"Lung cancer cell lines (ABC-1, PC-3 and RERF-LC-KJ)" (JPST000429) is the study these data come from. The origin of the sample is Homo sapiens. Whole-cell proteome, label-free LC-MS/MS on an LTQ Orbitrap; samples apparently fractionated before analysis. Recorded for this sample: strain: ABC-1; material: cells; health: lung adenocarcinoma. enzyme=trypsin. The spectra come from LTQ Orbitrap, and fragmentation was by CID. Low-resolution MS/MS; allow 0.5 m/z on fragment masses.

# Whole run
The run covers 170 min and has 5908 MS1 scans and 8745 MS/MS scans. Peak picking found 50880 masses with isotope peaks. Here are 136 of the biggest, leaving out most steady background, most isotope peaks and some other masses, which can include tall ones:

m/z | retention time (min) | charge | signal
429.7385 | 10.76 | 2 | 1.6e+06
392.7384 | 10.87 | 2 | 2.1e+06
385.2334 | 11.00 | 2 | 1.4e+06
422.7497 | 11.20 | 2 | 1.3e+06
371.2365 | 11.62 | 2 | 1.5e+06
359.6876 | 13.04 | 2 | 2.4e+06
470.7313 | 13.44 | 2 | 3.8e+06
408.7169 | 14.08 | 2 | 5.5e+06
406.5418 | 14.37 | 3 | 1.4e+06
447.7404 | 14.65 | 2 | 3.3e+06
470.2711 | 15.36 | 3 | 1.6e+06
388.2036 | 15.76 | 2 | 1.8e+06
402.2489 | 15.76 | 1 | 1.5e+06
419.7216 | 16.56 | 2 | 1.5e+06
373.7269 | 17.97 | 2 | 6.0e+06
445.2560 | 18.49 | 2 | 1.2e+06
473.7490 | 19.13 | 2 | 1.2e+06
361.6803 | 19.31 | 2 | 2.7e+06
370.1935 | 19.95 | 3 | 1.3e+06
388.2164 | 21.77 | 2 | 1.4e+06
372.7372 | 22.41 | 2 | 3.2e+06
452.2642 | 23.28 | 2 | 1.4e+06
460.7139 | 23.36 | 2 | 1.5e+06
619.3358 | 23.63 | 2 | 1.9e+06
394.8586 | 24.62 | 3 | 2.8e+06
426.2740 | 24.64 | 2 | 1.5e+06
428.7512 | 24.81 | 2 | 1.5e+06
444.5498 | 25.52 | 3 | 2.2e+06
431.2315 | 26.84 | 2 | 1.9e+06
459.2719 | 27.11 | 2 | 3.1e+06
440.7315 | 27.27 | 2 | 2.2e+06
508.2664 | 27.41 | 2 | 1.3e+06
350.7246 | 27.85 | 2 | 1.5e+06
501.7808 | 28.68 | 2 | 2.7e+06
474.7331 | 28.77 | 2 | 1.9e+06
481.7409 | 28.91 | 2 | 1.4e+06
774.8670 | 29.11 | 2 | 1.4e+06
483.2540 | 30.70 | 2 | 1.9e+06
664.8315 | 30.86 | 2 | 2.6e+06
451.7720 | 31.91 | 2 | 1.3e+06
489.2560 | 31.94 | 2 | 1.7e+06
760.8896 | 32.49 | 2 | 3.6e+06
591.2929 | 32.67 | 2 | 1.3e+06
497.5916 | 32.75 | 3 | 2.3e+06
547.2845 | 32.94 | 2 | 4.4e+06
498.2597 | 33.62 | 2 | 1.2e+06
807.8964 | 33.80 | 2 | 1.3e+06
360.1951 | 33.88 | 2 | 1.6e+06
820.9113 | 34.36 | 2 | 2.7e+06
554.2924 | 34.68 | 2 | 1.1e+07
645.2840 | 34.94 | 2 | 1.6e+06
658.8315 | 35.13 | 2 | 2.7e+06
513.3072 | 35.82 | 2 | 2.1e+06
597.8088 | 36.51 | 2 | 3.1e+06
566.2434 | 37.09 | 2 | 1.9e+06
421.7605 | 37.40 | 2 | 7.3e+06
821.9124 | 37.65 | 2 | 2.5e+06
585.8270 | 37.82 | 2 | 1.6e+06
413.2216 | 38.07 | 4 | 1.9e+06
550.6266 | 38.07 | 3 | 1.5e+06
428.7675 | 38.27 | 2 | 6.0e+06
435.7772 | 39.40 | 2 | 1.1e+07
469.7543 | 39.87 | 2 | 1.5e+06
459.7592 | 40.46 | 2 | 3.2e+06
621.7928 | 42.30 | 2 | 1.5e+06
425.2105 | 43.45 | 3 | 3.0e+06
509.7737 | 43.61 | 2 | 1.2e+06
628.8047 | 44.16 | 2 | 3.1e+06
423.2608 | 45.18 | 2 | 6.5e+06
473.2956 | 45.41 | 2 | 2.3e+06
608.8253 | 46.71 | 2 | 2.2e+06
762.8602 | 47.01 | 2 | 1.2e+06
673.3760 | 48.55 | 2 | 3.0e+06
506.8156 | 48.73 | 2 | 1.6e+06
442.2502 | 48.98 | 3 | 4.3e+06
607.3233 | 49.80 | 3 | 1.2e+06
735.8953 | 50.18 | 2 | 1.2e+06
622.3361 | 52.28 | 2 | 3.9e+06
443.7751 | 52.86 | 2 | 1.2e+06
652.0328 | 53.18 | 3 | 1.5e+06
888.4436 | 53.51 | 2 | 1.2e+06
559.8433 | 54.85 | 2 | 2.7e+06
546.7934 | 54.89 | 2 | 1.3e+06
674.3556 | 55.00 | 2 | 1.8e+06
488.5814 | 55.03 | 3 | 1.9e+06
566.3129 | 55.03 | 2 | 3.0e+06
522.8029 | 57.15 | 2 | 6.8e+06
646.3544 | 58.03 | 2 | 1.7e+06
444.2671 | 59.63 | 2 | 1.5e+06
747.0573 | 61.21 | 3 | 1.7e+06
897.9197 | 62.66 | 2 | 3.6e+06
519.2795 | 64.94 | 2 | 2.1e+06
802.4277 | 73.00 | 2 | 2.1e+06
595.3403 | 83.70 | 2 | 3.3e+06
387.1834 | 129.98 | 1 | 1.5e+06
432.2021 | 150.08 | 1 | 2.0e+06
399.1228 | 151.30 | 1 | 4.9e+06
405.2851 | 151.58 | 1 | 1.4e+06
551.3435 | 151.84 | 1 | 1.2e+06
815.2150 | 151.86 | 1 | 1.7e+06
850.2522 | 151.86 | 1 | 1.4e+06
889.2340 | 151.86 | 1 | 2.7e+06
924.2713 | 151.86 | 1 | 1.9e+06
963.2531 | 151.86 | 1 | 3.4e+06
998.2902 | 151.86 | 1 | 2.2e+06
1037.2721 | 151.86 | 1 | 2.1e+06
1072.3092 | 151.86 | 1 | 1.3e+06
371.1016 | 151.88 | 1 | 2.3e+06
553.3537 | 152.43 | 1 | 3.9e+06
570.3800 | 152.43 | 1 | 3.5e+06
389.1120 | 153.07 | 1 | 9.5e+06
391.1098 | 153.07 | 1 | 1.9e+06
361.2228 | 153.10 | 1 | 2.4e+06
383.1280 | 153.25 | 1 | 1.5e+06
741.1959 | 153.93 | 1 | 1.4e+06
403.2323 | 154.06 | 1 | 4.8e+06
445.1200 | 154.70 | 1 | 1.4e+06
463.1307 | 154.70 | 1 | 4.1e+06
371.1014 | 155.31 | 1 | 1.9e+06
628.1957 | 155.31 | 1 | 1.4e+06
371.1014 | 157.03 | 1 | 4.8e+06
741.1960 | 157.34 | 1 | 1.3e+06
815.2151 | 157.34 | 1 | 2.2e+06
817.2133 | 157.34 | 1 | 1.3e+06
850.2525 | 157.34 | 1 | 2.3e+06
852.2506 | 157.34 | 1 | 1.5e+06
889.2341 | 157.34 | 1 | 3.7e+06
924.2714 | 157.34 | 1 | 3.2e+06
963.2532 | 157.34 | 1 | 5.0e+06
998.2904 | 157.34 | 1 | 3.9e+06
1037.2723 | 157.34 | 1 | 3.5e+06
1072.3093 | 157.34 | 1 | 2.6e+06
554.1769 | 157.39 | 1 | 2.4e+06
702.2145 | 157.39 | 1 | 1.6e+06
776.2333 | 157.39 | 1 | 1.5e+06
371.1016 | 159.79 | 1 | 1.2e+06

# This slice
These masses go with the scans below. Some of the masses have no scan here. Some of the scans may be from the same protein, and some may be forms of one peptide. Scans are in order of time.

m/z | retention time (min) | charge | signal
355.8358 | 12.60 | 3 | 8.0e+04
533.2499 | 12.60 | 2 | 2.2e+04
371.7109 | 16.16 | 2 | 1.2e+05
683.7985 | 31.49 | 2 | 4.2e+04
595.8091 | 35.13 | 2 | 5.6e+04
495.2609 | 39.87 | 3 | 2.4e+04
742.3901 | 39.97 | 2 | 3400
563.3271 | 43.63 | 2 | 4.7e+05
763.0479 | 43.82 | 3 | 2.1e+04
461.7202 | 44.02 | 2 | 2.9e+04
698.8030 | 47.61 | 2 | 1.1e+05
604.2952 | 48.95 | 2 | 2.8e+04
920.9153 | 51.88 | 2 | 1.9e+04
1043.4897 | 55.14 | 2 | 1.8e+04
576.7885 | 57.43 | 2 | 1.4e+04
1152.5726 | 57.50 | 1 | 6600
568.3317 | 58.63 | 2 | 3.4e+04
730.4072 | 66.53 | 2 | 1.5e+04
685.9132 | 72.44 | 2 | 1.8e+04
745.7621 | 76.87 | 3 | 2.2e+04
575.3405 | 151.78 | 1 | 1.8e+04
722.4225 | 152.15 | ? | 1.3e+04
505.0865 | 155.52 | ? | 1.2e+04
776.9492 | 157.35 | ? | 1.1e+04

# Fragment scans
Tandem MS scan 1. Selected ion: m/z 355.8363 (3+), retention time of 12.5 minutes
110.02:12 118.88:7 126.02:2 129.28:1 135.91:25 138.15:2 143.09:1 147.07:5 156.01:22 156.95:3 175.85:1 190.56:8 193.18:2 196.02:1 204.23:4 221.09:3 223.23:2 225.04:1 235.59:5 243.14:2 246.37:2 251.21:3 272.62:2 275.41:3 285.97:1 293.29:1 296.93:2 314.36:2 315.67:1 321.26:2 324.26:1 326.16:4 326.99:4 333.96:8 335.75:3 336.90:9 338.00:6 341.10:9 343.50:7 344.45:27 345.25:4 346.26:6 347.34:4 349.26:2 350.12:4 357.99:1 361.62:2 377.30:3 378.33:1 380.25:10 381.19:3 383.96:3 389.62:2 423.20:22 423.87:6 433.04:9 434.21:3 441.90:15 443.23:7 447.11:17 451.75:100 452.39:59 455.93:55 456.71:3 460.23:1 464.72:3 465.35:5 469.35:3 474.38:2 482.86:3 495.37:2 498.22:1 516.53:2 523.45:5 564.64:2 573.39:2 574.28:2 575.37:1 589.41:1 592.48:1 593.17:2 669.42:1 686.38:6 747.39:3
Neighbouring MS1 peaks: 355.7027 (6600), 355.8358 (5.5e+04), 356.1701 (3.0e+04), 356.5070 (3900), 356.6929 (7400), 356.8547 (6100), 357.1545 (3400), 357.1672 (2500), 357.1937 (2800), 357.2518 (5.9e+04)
Peak assignments: y1 +H (156.01); y3 +SH (380.25); y4 +D (495.37); y7^2+ +RPP (423.20); y8^2+ +G (451.75); b2 +YG (221.09); b3 +R (377.30); b6 +PPD (686.38); b8^2+ +SH (455.93); a2 (193.18); b8-H2O^2+ or b8-NH3^2+ (447.11); imm(H) (110.02); y3 isotope (381.19)
Peptide call: YGRPPDSHH (99%)

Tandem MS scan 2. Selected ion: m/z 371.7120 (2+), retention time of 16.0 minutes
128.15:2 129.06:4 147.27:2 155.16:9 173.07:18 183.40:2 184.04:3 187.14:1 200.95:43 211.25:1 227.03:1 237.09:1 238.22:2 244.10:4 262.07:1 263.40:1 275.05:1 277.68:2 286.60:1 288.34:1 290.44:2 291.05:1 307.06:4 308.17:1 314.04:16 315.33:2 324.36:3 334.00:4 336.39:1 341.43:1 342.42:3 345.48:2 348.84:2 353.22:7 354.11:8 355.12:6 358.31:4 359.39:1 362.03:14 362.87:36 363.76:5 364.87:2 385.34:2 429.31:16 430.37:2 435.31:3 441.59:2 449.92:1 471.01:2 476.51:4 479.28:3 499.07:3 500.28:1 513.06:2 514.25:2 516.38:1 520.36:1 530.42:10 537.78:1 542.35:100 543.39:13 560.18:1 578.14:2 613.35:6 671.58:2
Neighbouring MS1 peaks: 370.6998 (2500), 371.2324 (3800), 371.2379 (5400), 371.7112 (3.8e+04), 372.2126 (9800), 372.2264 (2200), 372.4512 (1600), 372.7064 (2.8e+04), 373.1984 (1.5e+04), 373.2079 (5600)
Peak assignments: y2 +PK (244.10); y3 +N (358.31); y4 +A (429.31); y5 +L (542.35); b2 +AE (200.95); b3 +L (314.04); b4 +A (385.34); b5 +N (499.07); y1-H2O (129.06); a2 (173.07); parent-H2O^2+ (362.87); y3 isotope (359.39); y4 isotope (430.37); y5 isotope (543.39)
Peptide call: AELANPK (99%)

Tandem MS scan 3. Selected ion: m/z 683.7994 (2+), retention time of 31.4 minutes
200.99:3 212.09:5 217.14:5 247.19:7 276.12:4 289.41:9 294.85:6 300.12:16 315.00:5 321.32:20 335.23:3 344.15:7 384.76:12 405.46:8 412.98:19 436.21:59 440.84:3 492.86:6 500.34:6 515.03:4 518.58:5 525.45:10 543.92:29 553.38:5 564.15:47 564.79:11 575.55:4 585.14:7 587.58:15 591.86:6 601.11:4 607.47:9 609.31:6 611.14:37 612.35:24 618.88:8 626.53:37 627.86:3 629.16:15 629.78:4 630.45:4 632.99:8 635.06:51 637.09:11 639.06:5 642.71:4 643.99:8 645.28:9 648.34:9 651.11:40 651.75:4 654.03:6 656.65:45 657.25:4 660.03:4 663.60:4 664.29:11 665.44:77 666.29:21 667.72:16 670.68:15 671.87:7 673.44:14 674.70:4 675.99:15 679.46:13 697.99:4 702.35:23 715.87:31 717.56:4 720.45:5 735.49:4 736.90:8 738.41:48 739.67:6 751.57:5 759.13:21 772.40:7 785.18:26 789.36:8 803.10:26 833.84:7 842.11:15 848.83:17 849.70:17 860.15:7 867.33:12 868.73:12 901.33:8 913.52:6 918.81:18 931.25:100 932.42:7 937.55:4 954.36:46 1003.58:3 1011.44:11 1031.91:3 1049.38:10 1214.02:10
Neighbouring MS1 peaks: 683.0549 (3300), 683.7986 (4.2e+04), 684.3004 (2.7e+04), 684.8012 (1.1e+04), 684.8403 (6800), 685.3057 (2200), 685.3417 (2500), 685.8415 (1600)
Peak assignments: y2 +C[+71.0371]K (321.32); y3 +D (436.21); y5 +GA (564.15); y6 +S (651.11); y7 +S (738.41); y8 +E (867.33); y9 +S (954.36); b3 +[+42.0106]-AAD (300.12); b4 +I (412.98); b5 +S (500.34); b6 +E (629.16); b8 +SS (803.10); b9 +G (860.15); b10 +A (931.25); y10-H2O (1049.38); b6-H2O (611.14); b8-H2O (785.18); b10 isotope (932.42)
Peptide call: [+42.0106]-AADISESSGADC[+71.0371]K (90%)

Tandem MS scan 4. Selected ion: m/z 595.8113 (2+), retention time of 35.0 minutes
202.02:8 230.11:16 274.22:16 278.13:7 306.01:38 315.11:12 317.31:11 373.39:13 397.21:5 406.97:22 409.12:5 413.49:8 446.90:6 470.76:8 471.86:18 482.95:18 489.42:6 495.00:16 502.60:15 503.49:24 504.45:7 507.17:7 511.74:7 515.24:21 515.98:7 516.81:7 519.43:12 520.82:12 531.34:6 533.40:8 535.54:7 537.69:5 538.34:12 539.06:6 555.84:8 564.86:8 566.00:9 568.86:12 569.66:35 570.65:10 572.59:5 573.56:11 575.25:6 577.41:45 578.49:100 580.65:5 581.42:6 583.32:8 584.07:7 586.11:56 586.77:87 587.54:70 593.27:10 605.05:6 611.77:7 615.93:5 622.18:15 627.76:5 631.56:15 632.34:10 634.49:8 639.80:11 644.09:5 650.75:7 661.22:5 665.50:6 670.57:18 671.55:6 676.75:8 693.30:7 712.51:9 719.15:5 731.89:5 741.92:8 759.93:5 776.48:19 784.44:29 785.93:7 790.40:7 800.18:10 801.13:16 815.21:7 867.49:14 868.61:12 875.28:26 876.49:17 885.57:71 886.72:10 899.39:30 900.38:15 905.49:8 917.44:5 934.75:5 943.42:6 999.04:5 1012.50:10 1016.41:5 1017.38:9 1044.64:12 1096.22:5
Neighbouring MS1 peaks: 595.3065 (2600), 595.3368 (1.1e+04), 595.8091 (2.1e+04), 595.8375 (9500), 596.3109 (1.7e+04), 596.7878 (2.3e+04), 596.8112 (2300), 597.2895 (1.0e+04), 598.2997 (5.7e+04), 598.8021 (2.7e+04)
Peak assignments: y2 +VR (274.22); y3 +V (373.39); y5 +PV (569.66); y6 +T (670.57); y7 +N (784.44); y8 +T (885.57); b2 +C[+71.0371]M (306.01); b3 +T (406.97); b5 +NT (622.18); b6 +P (719.15); b8 +VV (917.44); y8-H2O (867.49); b8-H2O (899.39); a2 (278.13); a7 (790.40); parent-H2O^2+ (586.77); y5 isotope (570.65); y6 isotope (671.55); y8 isotope (886.72)
Peptide call: C[+71.0371]MTNTPVVVR (90%)

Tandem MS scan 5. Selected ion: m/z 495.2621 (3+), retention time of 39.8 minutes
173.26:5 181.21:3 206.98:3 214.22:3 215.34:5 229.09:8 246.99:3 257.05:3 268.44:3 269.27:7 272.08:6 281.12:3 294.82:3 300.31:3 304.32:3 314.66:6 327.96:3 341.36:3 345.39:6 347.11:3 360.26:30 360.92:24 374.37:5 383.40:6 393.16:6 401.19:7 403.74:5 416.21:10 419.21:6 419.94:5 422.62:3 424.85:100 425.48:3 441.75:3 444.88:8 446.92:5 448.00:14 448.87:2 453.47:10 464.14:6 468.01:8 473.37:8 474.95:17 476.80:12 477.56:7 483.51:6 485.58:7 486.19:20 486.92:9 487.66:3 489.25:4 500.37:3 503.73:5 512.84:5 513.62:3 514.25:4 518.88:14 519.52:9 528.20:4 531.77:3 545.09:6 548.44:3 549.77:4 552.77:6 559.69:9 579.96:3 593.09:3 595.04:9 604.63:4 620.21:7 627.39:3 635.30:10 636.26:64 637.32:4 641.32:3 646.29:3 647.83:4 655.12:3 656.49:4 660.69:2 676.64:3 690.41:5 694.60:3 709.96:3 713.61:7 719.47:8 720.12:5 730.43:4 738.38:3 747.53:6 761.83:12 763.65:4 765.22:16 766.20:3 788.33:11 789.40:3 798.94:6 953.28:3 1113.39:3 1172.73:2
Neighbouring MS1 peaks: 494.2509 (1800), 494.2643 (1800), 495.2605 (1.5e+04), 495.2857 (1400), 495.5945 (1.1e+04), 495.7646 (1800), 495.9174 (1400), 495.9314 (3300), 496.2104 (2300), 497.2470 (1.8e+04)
Peak assignments: y3 +SLK (347.11); y4 +T (448.00); y6 +GM (636.26); y7 +E (765.22); b6 (620.21); b7 +V (719.47); b7^2+ (360.26); b8^2+ +E (424.85); b9^2+ +G (453.47); b10^2+ +M (518.88); y4 isotope (448.87); y6 isotope (637.32); y7 isotope (766.20)
Peptide call: GRPPPDVEGMTSLK (99%)

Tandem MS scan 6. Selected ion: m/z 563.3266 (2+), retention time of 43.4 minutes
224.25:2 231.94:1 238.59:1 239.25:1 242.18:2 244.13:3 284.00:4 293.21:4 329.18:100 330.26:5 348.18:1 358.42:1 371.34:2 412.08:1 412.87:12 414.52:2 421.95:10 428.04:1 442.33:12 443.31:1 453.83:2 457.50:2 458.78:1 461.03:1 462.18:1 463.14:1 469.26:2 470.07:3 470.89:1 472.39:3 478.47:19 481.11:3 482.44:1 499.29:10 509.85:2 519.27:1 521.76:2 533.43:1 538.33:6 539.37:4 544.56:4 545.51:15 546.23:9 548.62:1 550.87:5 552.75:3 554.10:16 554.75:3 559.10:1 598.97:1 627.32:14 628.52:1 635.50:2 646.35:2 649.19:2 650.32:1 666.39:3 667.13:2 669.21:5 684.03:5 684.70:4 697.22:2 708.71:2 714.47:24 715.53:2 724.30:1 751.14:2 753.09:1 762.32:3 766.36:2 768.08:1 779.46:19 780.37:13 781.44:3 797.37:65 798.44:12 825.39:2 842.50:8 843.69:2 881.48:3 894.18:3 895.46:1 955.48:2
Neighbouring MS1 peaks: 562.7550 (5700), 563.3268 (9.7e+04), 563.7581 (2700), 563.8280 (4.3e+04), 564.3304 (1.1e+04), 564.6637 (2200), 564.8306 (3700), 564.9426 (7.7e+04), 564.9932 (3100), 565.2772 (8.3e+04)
Peak assignments: none made
Peptide call: not identified

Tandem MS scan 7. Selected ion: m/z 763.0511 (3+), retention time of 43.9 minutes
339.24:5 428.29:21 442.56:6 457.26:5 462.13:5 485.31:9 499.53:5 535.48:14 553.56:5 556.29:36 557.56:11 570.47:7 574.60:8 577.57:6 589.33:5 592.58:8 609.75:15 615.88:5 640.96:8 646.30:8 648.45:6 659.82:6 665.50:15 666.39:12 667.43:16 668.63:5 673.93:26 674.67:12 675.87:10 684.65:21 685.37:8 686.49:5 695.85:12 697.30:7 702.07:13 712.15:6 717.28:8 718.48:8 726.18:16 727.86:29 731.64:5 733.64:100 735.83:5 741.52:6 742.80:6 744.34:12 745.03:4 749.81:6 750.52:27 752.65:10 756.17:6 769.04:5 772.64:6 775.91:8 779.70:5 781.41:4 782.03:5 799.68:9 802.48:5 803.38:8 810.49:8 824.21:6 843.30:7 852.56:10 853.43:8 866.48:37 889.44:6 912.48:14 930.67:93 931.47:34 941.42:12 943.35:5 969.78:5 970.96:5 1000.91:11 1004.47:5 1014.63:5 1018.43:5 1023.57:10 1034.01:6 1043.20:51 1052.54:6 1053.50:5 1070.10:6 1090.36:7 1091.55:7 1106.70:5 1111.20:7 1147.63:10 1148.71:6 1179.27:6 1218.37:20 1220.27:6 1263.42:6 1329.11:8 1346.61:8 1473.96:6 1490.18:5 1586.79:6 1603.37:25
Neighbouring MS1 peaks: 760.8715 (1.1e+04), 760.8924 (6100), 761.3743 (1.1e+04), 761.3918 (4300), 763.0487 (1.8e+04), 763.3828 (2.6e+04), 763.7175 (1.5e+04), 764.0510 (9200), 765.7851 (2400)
Peak assignments: y4 (428.29); y5 +K (556.29); y9 (941.42); y10^2+ +Q (535.48); y14^2+ (781.41); y18^2+ (1023.57); b3 +LKP (339.24); b6 +EEE (726.18); b7 +Y (889.44); b8 +E (1018.43); b9 +E (1147.63); b10 +A (1218.37); b10^2+ (609.75); b11 +Q (1346.61); b11^2+ (673.93); b12^2+ +G (702.07); b14^2+ +EA (802.48); b15^2+ +Q (866.48); b16^2+ +K (930.67); b18^2+ +PQ (1043.20); b18^3+ (695.85); b19^3+ +L (733.64); y6-NH3 (667.43); b9 isotope (1148.71)
Peptide call: LKPEEEYEEAQGEAQKPQLA (99%)

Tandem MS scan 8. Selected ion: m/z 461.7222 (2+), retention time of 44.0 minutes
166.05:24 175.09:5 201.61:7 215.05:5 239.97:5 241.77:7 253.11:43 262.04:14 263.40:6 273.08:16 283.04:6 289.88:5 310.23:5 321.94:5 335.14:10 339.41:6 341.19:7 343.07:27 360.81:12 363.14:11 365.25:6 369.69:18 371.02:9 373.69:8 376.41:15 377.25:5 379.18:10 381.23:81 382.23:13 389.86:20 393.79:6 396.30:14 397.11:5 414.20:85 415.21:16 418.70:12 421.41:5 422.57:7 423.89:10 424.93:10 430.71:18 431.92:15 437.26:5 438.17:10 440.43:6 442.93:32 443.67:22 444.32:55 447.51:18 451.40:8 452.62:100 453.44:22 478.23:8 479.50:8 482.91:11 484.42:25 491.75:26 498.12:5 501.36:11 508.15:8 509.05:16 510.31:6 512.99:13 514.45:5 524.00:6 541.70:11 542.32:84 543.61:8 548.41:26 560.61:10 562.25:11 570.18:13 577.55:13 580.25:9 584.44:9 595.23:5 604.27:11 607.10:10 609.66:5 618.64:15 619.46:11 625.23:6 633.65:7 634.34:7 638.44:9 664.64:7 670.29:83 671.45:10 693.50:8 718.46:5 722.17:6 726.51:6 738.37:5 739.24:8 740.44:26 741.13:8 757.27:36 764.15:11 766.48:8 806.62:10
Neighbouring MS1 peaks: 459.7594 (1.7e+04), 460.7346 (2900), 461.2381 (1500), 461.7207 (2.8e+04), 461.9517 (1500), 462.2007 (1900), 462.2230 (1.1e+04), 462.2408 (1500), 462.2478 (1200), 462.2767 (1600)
Peak assignments: y1 +F (166.05); y2 +S (253.11); y3 +Q (381.23); y4 +Q (509.05); y5 +A (580.25); y6 +L (693.50); b3 +DNL (343.07); b4 +A (414.20); b5 +Q (542.32); b6 +Q (670.29); b7 +S (757.27); y3-H2O (363.14); b7-H2O (739.24); parent-H2O^2+ (452.62); y3 isotope (382.23); b4 isotope (415.21); b6 isotope (671.45)
Peptide call: DNLAQQSF (99%)

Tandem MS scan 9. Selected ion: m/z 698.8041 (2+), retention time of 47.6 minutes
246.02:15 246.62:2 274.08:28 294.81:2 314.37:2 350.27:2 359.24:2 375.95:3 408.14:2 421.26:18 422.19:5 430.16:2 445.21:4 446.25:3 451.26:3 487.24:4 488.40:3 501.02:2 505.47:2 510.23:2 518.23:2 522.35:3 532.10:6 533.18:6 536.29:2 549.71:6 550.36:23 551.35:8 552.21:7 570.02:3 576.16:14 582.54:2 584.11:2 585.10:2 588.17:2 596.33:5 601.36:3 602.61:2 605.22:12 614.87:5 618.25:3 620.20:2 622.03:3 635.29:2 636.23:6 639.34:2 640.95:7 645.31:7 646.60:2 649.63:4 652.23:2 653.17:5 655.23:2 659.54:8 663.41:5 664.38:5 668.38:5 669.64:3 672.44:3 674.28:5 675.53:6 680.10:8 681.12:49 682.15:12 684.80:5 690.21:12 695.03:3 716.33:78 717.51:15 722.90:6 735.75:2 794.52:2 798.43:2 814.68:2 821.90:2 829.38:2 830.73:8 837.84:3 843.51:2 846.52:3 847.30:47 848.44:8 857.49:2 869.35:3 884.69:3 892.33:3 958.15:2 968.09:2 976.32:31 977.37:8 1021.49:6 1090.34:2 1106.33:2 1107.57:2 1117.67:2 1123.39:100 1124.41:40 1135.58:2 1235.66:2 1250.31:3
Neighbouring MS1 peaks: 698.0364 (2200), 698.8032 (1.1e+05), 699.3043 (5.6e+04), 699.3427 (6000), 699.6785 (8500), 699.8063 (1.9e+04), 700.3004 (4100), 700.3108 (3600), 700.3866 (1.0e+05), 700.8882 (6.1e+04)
Peak assignments: y6 (716.33); y7 +M (847.30); y8 +E (976.32); y9 +F (1123.39); b2 +C[+71.0371]V (274.08); b3 +F (421.26); b4 +E (550.36); b5 +M (681.12); b7 +PN (892.33); b8 +E (1021.49); y4-H2O (487.24); y7-H2O (829.38); b4-H2O (532.10); a2 (246.02); b3 isotope (422.19); b4 isotope (551.35); b5 isotope (682.15); y6 isotope (717.51); y7 isotope (848.44); y8 isotope (977.37); y9 isotope (1124.41)
Peptide call: C[+71.0371]VFEMPNENDK (90%)

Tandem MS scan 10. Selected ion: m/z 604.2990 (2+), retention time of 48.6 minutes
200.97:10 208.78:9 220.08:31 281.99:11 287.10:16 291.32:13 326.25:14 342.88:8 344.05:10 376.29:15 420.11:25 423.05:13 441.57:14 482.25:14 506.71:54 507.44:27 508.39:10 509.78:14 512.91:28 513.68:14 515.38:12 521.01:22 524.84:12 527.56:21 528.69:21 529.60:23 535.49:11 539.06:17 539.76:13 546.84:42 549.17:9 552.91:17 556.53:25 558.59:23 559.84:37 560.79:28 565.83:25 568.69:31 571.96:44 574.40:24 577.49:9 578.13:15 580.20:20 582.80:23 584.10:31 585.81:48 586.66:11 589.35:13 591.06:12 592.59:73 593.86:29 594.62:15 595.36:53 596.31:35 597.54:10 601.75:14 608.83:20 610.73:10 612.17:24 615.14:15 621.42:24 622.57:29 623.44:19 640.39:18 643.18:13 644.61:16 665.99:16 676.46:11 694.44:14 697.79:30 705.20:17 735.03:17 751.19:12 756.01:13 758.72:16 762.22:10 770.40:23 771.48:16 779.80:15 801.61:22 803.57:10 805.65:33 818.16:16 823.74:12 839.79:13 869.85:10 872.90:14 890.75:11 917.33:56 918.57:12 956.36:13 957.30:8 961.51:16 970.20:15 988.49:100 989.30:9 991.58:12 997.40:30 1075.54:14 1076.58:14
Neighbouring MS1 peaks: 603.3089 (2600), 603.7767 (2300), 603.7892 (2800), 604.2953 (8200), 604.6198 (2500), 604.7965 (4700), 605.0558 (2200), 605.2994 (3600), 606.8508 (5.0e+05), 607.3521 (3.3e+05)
Peak assignments: none made
Peptide call: unknown

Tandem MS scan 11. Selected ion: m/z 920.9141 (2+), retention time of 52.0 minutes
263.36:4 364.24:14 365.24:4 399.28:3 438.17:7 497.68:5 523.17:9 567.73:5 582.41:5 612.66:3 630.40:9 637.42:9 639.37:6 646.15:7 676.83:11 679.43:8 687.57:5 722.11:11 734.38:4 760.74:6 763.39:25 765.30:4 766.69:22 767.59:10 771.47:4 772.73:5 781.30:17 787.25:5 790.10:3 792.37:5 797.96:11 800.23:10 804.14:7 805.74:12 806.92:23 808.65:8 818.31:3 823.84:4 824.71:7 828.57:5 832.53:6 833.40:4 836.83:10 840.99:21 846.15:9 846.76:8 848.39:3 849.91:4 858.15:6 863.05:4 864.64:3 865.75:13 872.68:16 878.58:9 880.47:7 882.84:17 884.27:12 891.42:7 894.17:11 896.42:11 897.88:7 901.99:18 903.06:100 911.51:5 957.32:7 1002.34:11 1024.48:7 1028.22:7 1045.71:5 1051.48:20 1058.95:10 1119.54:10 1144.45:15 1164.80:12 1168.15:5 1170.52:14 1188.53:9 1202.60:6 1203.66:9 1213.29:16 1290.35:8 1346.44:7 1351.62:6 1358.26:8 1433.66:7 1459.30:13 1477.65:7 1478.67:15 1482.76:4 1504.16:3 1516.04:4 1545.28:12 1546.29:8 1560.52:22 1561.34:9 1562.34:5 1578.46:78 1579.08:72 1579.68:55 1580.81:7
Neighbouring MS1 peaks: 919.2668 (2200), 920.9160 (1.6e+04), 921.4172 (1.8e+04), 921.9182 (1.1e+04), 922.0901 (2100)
Peak assignments: y2 +PF (263.36); y3 +T (364.24); y6 +SST (639.37); y10 (1051.48); y11 +H (1188.53); y12 +Y (1351.62); y13 +M (1482.76); b11 (1202.60); b14 +SST (1477.65); b15 +T (1578.46); y11-H2O (1170.52); y3 isotope (365.24)
Peptide call: ASTVMYHPEGESSTTPF (75%)

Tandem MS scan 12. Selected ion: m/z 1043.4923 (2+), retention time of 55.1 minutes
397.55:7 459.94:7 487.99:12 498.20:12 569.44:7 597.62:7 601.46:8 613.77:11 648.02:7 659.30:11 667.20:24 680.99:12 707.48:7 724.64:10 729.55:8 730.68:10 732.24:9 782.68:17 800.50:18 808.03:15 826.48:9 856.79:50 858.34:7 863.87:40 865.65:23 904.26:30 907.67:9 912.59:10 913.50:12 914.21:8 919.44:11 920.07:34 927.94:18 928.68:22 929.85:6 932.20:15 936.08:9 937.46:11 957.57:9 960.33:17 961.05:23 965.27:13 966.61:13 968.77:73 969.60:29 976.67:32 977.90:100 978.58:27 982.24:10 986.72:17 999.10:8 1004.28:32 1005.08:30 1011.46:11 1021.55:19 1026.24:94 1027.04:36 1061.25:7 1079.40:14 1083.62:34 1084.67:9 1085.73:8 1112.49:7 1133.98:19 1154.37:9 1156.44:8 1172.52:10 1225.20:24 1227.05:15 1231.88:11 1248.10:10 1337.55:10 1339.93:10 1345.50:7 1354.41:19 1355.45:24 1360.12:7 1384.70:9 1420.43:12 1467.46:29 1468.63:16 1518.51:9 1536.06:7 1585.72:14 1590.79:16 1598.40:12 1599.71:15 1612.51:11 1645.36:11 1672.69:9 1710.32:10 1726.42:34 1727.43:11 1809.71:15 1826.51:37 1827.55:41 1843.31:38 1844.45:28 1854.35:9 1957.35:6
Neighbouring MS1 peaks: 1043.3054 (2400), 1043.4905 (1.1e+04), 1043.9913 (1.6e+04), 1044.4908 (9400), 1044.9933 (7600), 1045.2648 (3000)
Peak assignments: y4 (487.99); y6 +LM (732.24); y8 +AE (932.20); b7 (667.20); b12 (1154.37); b13 +A (1225.20); b14 +E (1354.41); b15 +L (1467.46); b16 +M (1598.40); b17 +Q (1726.42); b17^2+ (863.87); b18^2+ +Q (927.94); y8-H2O (914.21); y12-NH3 (1345.50); b15 isotope (1468.63); b17 isotope (1727.43)
Peptide call: KNPGVGNGDDEAAELMQQVN (99%)

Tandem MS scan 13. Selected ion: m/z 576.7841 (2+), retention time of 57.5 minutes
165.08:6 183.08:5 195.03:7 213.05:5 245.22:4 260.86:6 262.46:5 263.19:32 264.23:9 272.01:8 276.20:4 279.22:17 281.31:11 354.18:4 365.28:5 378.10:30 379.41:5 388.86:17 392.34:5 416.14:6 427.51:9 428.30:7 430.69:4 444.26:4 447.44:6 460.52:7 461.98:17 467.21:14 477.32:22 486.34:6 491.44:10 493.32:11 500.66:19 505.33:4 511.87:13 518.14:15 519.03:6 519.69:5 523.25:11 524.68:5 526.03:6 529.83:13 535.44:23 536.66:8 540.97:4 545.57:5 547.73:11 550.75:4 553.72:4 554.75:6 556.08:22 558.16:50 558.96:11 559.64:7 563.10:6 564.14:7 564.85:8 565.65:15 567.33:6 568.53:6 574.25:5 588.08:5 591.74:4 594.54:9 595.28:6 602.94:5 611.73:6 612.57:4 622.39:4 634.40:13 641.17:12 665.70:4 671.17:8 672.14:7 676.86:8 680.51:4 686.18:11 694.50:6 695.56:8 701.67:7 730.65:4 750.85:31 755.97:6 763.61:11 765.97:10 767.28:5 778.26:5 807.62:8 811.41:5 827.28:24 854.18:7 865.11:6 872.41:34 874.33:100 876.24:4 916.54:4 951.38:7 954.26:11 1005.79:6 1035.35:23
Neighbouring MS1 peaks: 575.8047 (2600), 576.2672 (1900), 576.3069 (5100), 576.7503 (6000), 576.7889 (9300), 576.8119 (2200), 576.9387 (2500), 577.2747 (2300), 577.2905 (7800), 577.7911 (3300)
Peak assignments: y2 +YV (281.31); y4 +GE (467.21); y5 +C[+71.0371] (641.17); y7 +AD (827.28); b2 +VI (213.05); b6 (686.18); b8 +GE (872.41); b9 +Y (1035.35); y2-H2O (263.19); b2-H2O (195.03)
Peptide call: VIIADC[+71.0371]GEYV (90%)

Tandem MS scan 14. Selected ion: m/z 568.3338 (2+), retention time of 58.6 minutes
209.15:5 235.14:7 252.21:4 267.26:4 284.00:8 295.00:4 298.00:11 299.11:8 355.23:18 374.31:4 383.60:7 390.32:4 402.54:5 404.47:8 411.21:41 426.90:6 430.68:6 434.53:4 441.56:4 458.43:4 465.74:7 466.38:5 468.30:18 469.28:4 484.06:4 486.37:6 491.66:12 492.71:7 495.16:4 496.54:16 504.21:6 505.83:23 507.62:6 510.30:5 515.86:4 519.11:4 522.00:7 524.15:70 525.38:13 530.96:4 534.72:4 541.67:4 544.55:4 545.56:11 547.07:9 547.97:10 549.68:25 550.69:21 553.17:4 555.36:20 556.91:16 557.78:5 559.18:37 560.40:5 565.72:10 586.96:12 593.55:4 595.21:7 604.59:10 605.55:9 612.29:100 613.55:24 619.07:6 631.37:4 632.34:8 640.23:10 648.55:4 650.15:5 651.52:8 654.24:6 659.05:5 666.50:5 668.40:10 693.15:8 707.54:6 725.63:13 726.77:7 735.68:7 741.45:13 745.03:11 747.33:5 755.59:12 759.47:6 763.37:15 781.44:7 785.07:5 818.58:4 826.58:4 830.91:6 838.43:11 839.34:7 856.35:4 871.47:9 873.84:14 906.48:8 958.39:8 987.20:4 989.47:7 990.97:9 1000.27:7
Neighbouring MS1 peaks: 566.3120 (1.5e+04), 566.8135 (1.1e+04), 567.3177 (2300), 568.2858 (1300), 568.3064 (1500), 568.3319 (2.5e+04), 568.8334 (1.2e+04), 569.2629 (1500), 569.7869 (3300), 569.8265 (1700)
Peak assignments: y2 +HQ (284.00); y3 +A (355.23); y4 +L (468.30); y5 +S (555.36); y6 +G (612.29); y8 +LL (838.43); b3 +SPI (298.00); b4 +L (411.21); b5 +L (524.15); b7 +GS (668.40); b8 +L (781.44); b10 +AH (989.47); b8-H2O (763.37); parent-H2O^2+ (559.18); y4 isotope (469.28); y8 isotope (839.34)
Peptide call: SPILLGSLAHQ (99%)

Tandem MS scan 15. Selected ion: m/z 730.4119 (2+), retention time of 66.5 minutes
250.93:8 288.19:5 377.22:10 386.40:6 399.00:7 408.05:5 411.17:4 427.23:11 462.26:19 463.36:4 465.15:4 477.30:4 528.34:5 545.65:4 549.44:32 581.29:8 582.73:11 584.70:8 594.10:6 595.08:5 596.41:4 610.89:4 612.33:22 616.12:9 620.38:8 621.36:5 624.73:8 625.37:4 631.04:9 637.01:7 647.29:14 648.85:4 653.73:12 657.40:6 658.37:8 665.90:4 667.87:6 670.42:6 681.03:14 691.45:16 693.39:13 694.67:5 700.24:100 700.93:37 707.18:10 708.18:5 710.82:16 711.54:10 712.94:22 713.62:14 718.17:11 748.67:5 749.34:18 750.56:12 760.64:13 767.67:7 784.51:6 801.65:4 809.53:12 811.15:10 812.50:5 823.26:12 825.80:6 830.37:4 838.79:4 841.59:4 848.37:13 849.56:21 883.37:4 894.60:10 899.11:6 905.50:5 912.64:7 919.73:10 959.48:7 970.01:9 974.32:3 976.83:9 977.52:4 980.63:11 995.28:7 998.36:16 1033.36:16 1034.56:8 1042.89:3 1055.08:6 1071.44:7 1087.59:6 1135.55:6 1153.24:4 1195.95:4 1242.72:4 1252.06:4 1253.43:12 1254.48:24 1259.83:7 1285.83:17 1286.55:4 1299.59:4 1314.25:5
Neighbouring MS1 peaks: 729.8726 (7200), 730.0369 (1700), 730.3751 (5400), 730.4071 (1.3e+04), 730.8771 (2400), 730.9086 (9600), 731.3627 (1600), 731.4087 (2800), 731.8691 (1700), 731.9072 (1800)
Peak assignments: y2 +IR (288.19); y3 +C[+71.0371] (462.26); y4 +S (549.44); y5 +A (620.38); y6 +E (749.34); y7 +V (848.37); y9 +NA (1033.36); b4 (427.23); b6 +NA (612.33); b7 +V (711.54); b10 +EAS (998.36); b12 +C[+71.0371]I (1285.83); y7-H2O (830.37); y11-NH3 (1242.72); b7-H2O (693.39); b9-NH3 (894.60); b10-H2O (980.63); y3 isotope (463.36); y9 isotope (1034.56)
Peptide call: SLLINAVEASC[+71.0371]IR (90%)

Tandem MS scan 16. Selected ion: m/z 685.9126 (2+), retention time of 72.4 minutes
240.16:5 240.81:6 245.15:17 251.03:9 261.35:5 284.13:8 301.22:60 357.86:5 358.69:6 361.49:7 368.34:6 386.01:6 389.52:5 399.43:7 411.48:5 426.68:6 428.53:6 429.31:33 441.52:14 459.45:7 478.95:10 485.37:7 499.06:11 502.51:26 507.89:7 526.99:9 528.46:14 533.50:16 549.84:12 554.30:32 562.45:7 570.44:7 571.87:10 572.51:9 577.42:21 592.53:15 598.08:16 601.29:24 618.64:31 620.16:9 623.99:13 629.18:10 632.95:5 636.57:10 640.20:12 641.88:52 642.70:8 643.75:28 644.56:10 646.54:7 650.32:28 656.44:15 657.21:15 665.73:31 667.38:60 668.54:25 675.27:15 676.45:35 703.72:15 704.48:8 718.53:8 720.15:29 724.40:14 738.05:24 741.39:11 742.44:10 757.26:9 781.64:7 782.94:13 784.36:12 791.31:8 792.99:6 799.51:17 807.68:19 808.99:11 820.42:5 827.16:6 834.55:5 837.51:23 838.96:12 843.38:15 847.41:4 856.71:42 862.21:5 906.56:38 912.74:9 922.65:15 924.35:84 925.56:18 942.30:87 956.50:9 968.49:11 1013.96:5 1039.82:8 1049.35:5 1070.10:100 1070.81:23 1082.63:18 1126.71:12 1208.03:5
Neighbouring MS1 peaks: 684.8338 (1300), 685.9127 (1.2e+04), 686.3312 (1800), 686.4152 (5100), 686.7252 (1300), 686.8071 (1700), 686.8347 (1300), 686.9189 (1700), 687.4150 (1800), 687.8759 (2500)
Peak assignments: y3 +PNA (301.22); y4 +K (429.31); y5 +V (528.46); y8 +LGT (799.51); y9 +I (912.74); y11 +IT (1126.71); b2 +ML (245.15); b4 +IT (459.45); b5 +I (572.51); b8 +LGT (843.38); b10 +VK (1070.81); y3-NH3 (284.13); y8-H2O (781.64); b5-H2O (554.30); b6-H2O (667.38); b7-H2O (724.40); parent-H2O^2+ (676.45); b6-H2O isotope (668.54)
Peptide call: MLITILGTVKPNA (99%)

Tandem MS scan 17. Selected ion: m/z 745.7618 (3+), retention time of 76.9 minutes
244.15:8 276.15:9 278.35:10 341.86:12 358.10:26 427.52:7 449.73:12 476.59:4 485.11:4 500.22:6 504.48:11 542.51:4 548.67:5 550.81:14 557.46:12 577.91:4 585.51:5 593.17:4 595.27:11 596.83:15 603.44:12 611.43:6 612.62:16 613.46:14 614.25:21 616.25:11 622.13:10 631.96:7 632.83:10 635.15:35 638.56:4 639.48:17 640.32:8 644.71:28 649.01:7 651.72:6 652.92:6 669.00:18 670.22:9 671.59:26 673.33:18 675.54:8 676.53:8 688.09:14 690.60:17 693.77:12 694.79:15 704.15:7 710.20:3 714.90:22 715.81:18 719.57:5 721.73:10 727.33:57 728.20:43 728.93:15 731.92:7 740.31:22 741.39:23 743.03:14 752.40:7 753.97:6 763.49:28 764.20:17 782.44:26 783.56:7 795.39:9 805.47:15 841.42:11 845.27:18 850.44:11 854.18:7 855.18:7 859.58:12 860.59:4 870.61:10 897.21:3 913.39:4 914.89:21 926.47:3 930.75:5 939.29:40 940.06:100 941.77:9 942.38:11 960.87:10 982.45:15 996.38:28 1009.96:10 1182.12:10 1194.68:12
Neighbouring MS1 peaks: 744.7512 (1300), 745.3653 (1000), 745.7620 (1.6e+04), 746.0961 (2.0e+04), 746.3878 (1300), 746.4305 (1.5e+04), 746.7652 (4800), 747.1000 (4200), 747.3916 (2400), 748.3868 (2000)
Peak assignments: y2 +PK (244.15); y3 +N (358.10); y6 +GGL (585.51); y8 +AA (727.33); y9 +N (841.42); y10 +T (942.38); y19^2+ (926.47); b9 (982.45); b11 +LV (1194.68); b19^2+ (939.29)
Peptide call: VFHLLGVDTLVVTNAAGGLNPK (80%)

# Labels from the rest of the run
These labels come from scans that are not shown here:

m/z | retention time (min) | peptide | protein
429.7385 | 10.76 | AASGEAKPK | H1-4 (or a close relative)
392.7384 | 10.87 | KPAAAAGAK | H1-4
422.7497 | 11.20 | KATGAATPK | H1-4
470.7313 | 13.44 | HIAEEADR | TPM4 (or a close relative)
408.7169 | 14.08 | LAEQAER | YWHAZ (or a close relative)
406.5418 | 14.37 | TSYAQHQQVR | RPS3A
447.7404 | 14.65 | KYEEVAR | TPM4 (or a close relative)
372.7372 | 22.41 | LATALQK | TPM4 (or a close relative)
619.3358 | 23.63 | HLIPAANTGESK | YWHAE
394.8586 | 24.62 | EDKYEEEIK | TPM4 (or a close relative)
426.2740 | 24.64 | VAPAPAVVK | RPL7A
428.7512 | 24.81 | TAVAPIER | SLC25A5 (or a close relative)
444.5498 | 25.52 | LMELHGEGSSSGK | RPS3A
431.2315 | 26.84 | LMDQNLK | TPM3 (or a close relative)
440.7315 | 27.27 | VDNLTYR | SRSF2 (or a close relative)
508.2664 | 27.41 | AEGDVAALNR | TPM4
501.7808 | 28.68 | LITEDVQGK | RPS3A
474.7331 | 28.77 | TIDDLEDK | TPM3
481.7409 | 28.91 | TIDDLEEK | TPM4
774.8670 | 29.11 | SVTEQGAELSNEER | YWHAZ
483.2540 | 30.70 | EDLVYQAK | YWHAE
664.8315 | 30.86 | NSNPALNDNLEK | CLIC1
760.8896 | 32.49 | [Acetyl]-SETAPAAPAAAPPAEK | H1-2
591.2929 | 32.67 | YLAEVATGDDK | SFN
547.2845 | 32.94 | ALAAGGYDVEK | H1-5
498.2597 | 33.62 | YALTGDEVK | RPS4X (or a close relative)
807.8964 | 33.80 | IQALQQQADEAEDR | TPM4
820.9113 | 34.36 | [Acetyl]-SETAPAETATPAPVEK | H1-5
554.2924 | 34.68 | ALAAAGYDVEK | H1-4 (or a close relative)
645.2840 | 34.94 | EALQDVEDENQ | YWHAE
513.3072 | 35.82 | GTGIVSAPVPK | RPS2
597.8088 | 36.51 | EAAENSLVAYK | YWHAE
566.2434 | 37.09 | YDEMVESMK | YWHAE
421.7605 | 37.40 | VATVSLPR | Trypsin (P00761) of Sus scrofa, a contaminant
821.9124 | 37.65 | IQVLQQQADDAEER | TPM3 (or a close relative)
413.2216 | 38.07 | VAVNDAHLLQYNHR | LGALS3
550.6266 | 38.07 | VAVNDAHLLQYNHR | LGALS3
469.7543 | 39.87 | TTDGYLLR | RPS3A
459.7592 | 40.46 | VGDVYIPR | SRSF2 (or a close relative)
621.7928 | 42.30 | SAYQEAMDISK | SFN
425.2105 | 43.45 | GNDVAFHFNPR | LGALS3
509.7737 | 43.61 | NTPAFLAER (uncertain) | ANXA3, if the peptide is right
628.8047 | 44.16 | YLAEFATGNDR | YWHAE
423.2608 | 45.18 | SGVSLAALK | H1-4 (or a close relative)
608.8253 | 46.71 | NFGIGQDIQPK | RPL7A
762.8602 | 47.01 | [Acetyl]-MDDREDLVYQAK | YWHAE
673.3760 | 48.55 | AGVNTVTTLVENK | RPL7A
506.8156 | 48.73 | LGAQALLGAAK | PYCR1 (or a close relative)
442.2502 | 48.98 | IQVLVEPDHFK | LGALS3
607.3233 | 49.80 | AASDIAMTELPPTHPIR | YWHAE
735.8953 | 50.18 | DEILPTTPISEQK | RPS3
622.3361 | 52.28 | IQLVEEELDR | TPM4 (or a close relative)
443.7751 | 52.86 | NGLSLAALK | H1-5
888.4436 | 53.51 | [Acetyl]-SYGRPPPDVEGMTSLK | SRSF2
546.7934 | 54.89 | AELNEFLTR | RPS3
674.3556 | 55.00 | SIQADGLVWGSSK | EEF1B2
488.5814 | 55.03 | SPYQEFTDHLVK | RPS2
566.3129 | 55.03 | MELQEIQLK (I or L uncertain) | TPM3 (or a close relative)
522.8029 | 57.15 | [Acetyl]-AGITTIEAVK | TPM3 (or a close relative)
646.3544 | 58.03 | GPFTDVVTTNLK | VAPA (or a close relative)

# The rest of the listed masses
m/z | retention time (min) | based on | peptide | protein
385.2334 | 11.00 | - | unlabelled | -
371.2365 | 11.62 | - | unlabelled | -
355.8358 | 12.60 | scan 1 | YGRPPDSHH | SRSF2
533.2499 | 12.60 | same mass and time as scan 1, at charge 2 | YGRPPDSHH | SRSF2
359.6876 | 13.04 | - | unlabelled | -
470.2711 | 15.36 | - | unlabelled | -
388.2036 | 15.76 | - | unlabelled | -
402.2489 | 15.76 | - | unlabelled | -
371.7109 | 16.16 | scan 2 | AELANPK | DHRS9
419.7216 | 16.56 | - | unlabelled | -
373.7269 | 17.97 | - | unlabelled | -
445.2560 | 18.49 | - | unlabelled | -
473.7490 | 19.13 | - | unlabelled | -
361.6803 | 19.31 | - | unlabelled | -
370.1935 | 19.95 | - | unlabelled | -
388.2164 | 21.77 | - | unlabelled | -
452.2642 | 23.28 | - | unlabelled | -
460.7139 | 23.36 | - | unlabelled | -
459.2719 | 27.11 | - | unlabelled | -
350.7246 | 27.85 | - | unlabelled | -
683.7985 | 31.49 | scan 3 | [+42.0106]-AADISESSGADC[+71.0371]K | DENR
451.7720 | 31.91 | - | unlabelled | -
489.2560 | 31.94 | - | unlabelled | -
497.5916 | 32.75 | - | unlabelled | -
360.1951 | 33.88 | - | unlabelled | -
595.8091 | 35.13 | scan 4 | C[+71.0371]MTNTPVVVR | PYCR1
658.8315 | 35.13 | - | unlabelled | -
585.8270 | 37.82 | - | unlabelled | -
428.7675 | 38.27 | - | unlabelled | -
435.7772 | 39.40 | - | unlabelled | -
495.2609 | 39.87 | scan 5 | GRPPPDVEGMTSLK | SRSF2
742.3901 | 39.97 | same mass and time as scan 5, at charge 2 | GRPPPDVEGMTSLK | SRSF2
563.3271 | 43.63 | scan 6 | unlabelled | -
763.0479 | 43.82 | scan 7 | LKPEEEYEEAQGEAQKPQLA | MRPL45
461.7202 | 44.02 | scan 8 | DNLAQQSF | CHMP5
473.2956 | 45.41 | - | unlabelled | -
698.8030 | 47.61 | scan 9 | C[+71.0371]VFEMPNENDK | VAPA
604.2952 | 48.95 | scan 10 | unlabelled | -
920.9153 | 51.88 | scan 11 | ASTVMYHPEGESSTTPF (uncertain) | BCL10, if the peptide is right
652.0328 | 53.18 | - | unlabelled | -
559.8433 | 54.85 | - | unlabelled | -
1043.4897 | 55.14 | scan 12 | KNPGVGNGDDEAAELMQQVN | MAPRE1
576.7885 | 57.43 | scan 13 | VIIADC[+71.0371]GEYV | PPIE
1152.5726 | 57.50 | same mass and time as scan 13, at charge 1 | VIIADC[+71.0371]GEYV | PPIE
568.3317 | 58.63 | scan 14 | SPILLGSLAHQ | HIBADH
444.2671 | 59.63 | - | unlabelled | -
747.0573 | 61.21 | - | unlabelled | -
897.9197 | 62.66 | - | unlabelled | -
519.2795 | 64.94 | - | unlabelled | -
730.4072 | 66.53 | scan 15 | SLLINAVEASC[+71.0371]IR | PYCR1 (or a close relative)
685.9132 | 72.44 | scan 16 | MLITILGTVKPNA | LGALS3
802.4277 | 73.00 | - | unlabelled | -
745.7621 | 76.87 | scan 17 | VFHLLGVDTLVVTNAAGGLNPK (uncertain) | PNP, if the peptide is right
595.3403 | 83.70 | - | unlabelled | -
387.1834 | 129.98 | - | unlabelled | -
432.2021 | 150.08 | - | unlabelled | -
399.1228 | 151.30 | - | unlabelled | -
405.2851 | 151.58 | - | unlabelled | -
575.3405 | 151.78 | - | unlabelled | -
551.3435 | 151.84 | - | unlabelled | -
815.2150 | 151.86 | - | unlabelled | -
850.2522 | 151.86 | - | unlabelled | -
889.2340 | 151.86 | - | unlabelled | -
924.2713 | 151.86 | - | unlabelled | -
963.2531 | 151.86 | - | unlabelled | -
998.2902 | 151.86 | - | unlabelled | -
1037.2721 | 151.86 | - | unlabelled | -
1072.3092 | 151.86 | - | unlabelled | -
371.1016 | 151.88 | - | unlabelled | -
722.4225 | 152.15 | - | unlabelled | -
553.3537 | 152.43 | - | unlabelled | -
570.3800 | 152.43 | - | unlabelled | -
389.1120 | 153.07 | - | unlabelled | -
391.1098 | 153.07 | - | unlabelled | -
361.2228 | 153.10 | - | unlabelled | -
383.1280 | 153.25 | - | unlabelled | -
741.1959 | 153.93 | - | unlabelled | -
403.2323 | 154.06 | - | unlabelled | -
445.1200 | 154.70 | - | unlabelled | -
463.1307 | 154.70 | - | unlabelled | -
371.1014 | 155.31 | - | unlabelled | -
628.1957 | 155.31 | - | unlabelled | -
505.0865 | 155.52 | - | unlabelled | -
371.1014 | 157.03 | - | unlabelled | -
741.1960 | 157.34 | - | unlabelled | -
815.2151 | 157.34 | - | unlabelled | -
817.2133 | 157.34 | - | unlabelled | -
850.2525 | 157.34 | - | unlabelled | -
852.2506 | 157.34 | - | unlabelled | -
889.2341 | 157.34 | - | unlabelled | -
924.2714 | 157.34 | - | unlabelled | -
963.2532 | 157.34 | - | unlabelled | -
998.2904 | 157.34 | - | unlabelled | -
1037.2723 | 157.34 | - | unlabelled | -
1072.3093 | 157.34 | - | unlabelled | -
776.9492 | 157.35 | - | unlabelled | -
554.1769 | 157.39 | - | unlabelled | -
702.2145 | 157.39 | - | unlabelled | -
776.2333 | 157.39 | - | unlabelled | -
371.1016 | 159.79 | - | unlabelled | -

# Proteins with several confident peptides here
- Scans 1 and 5: 2 peptides of Serine/arginine-rich splicing factor 2 (SRSF2, Q01130). These scans cover residues 4-17 and 92-100 of its 221 residues.
- Scans 4 and 15: 2 peptides of Pyrroline-5-carboxylate reductase 1, mitochondrial (PYCR1, P32322). These scans cover residues 120-129 and 252-264 of its 319 residues. 1 of the peptides could also come from a close relative.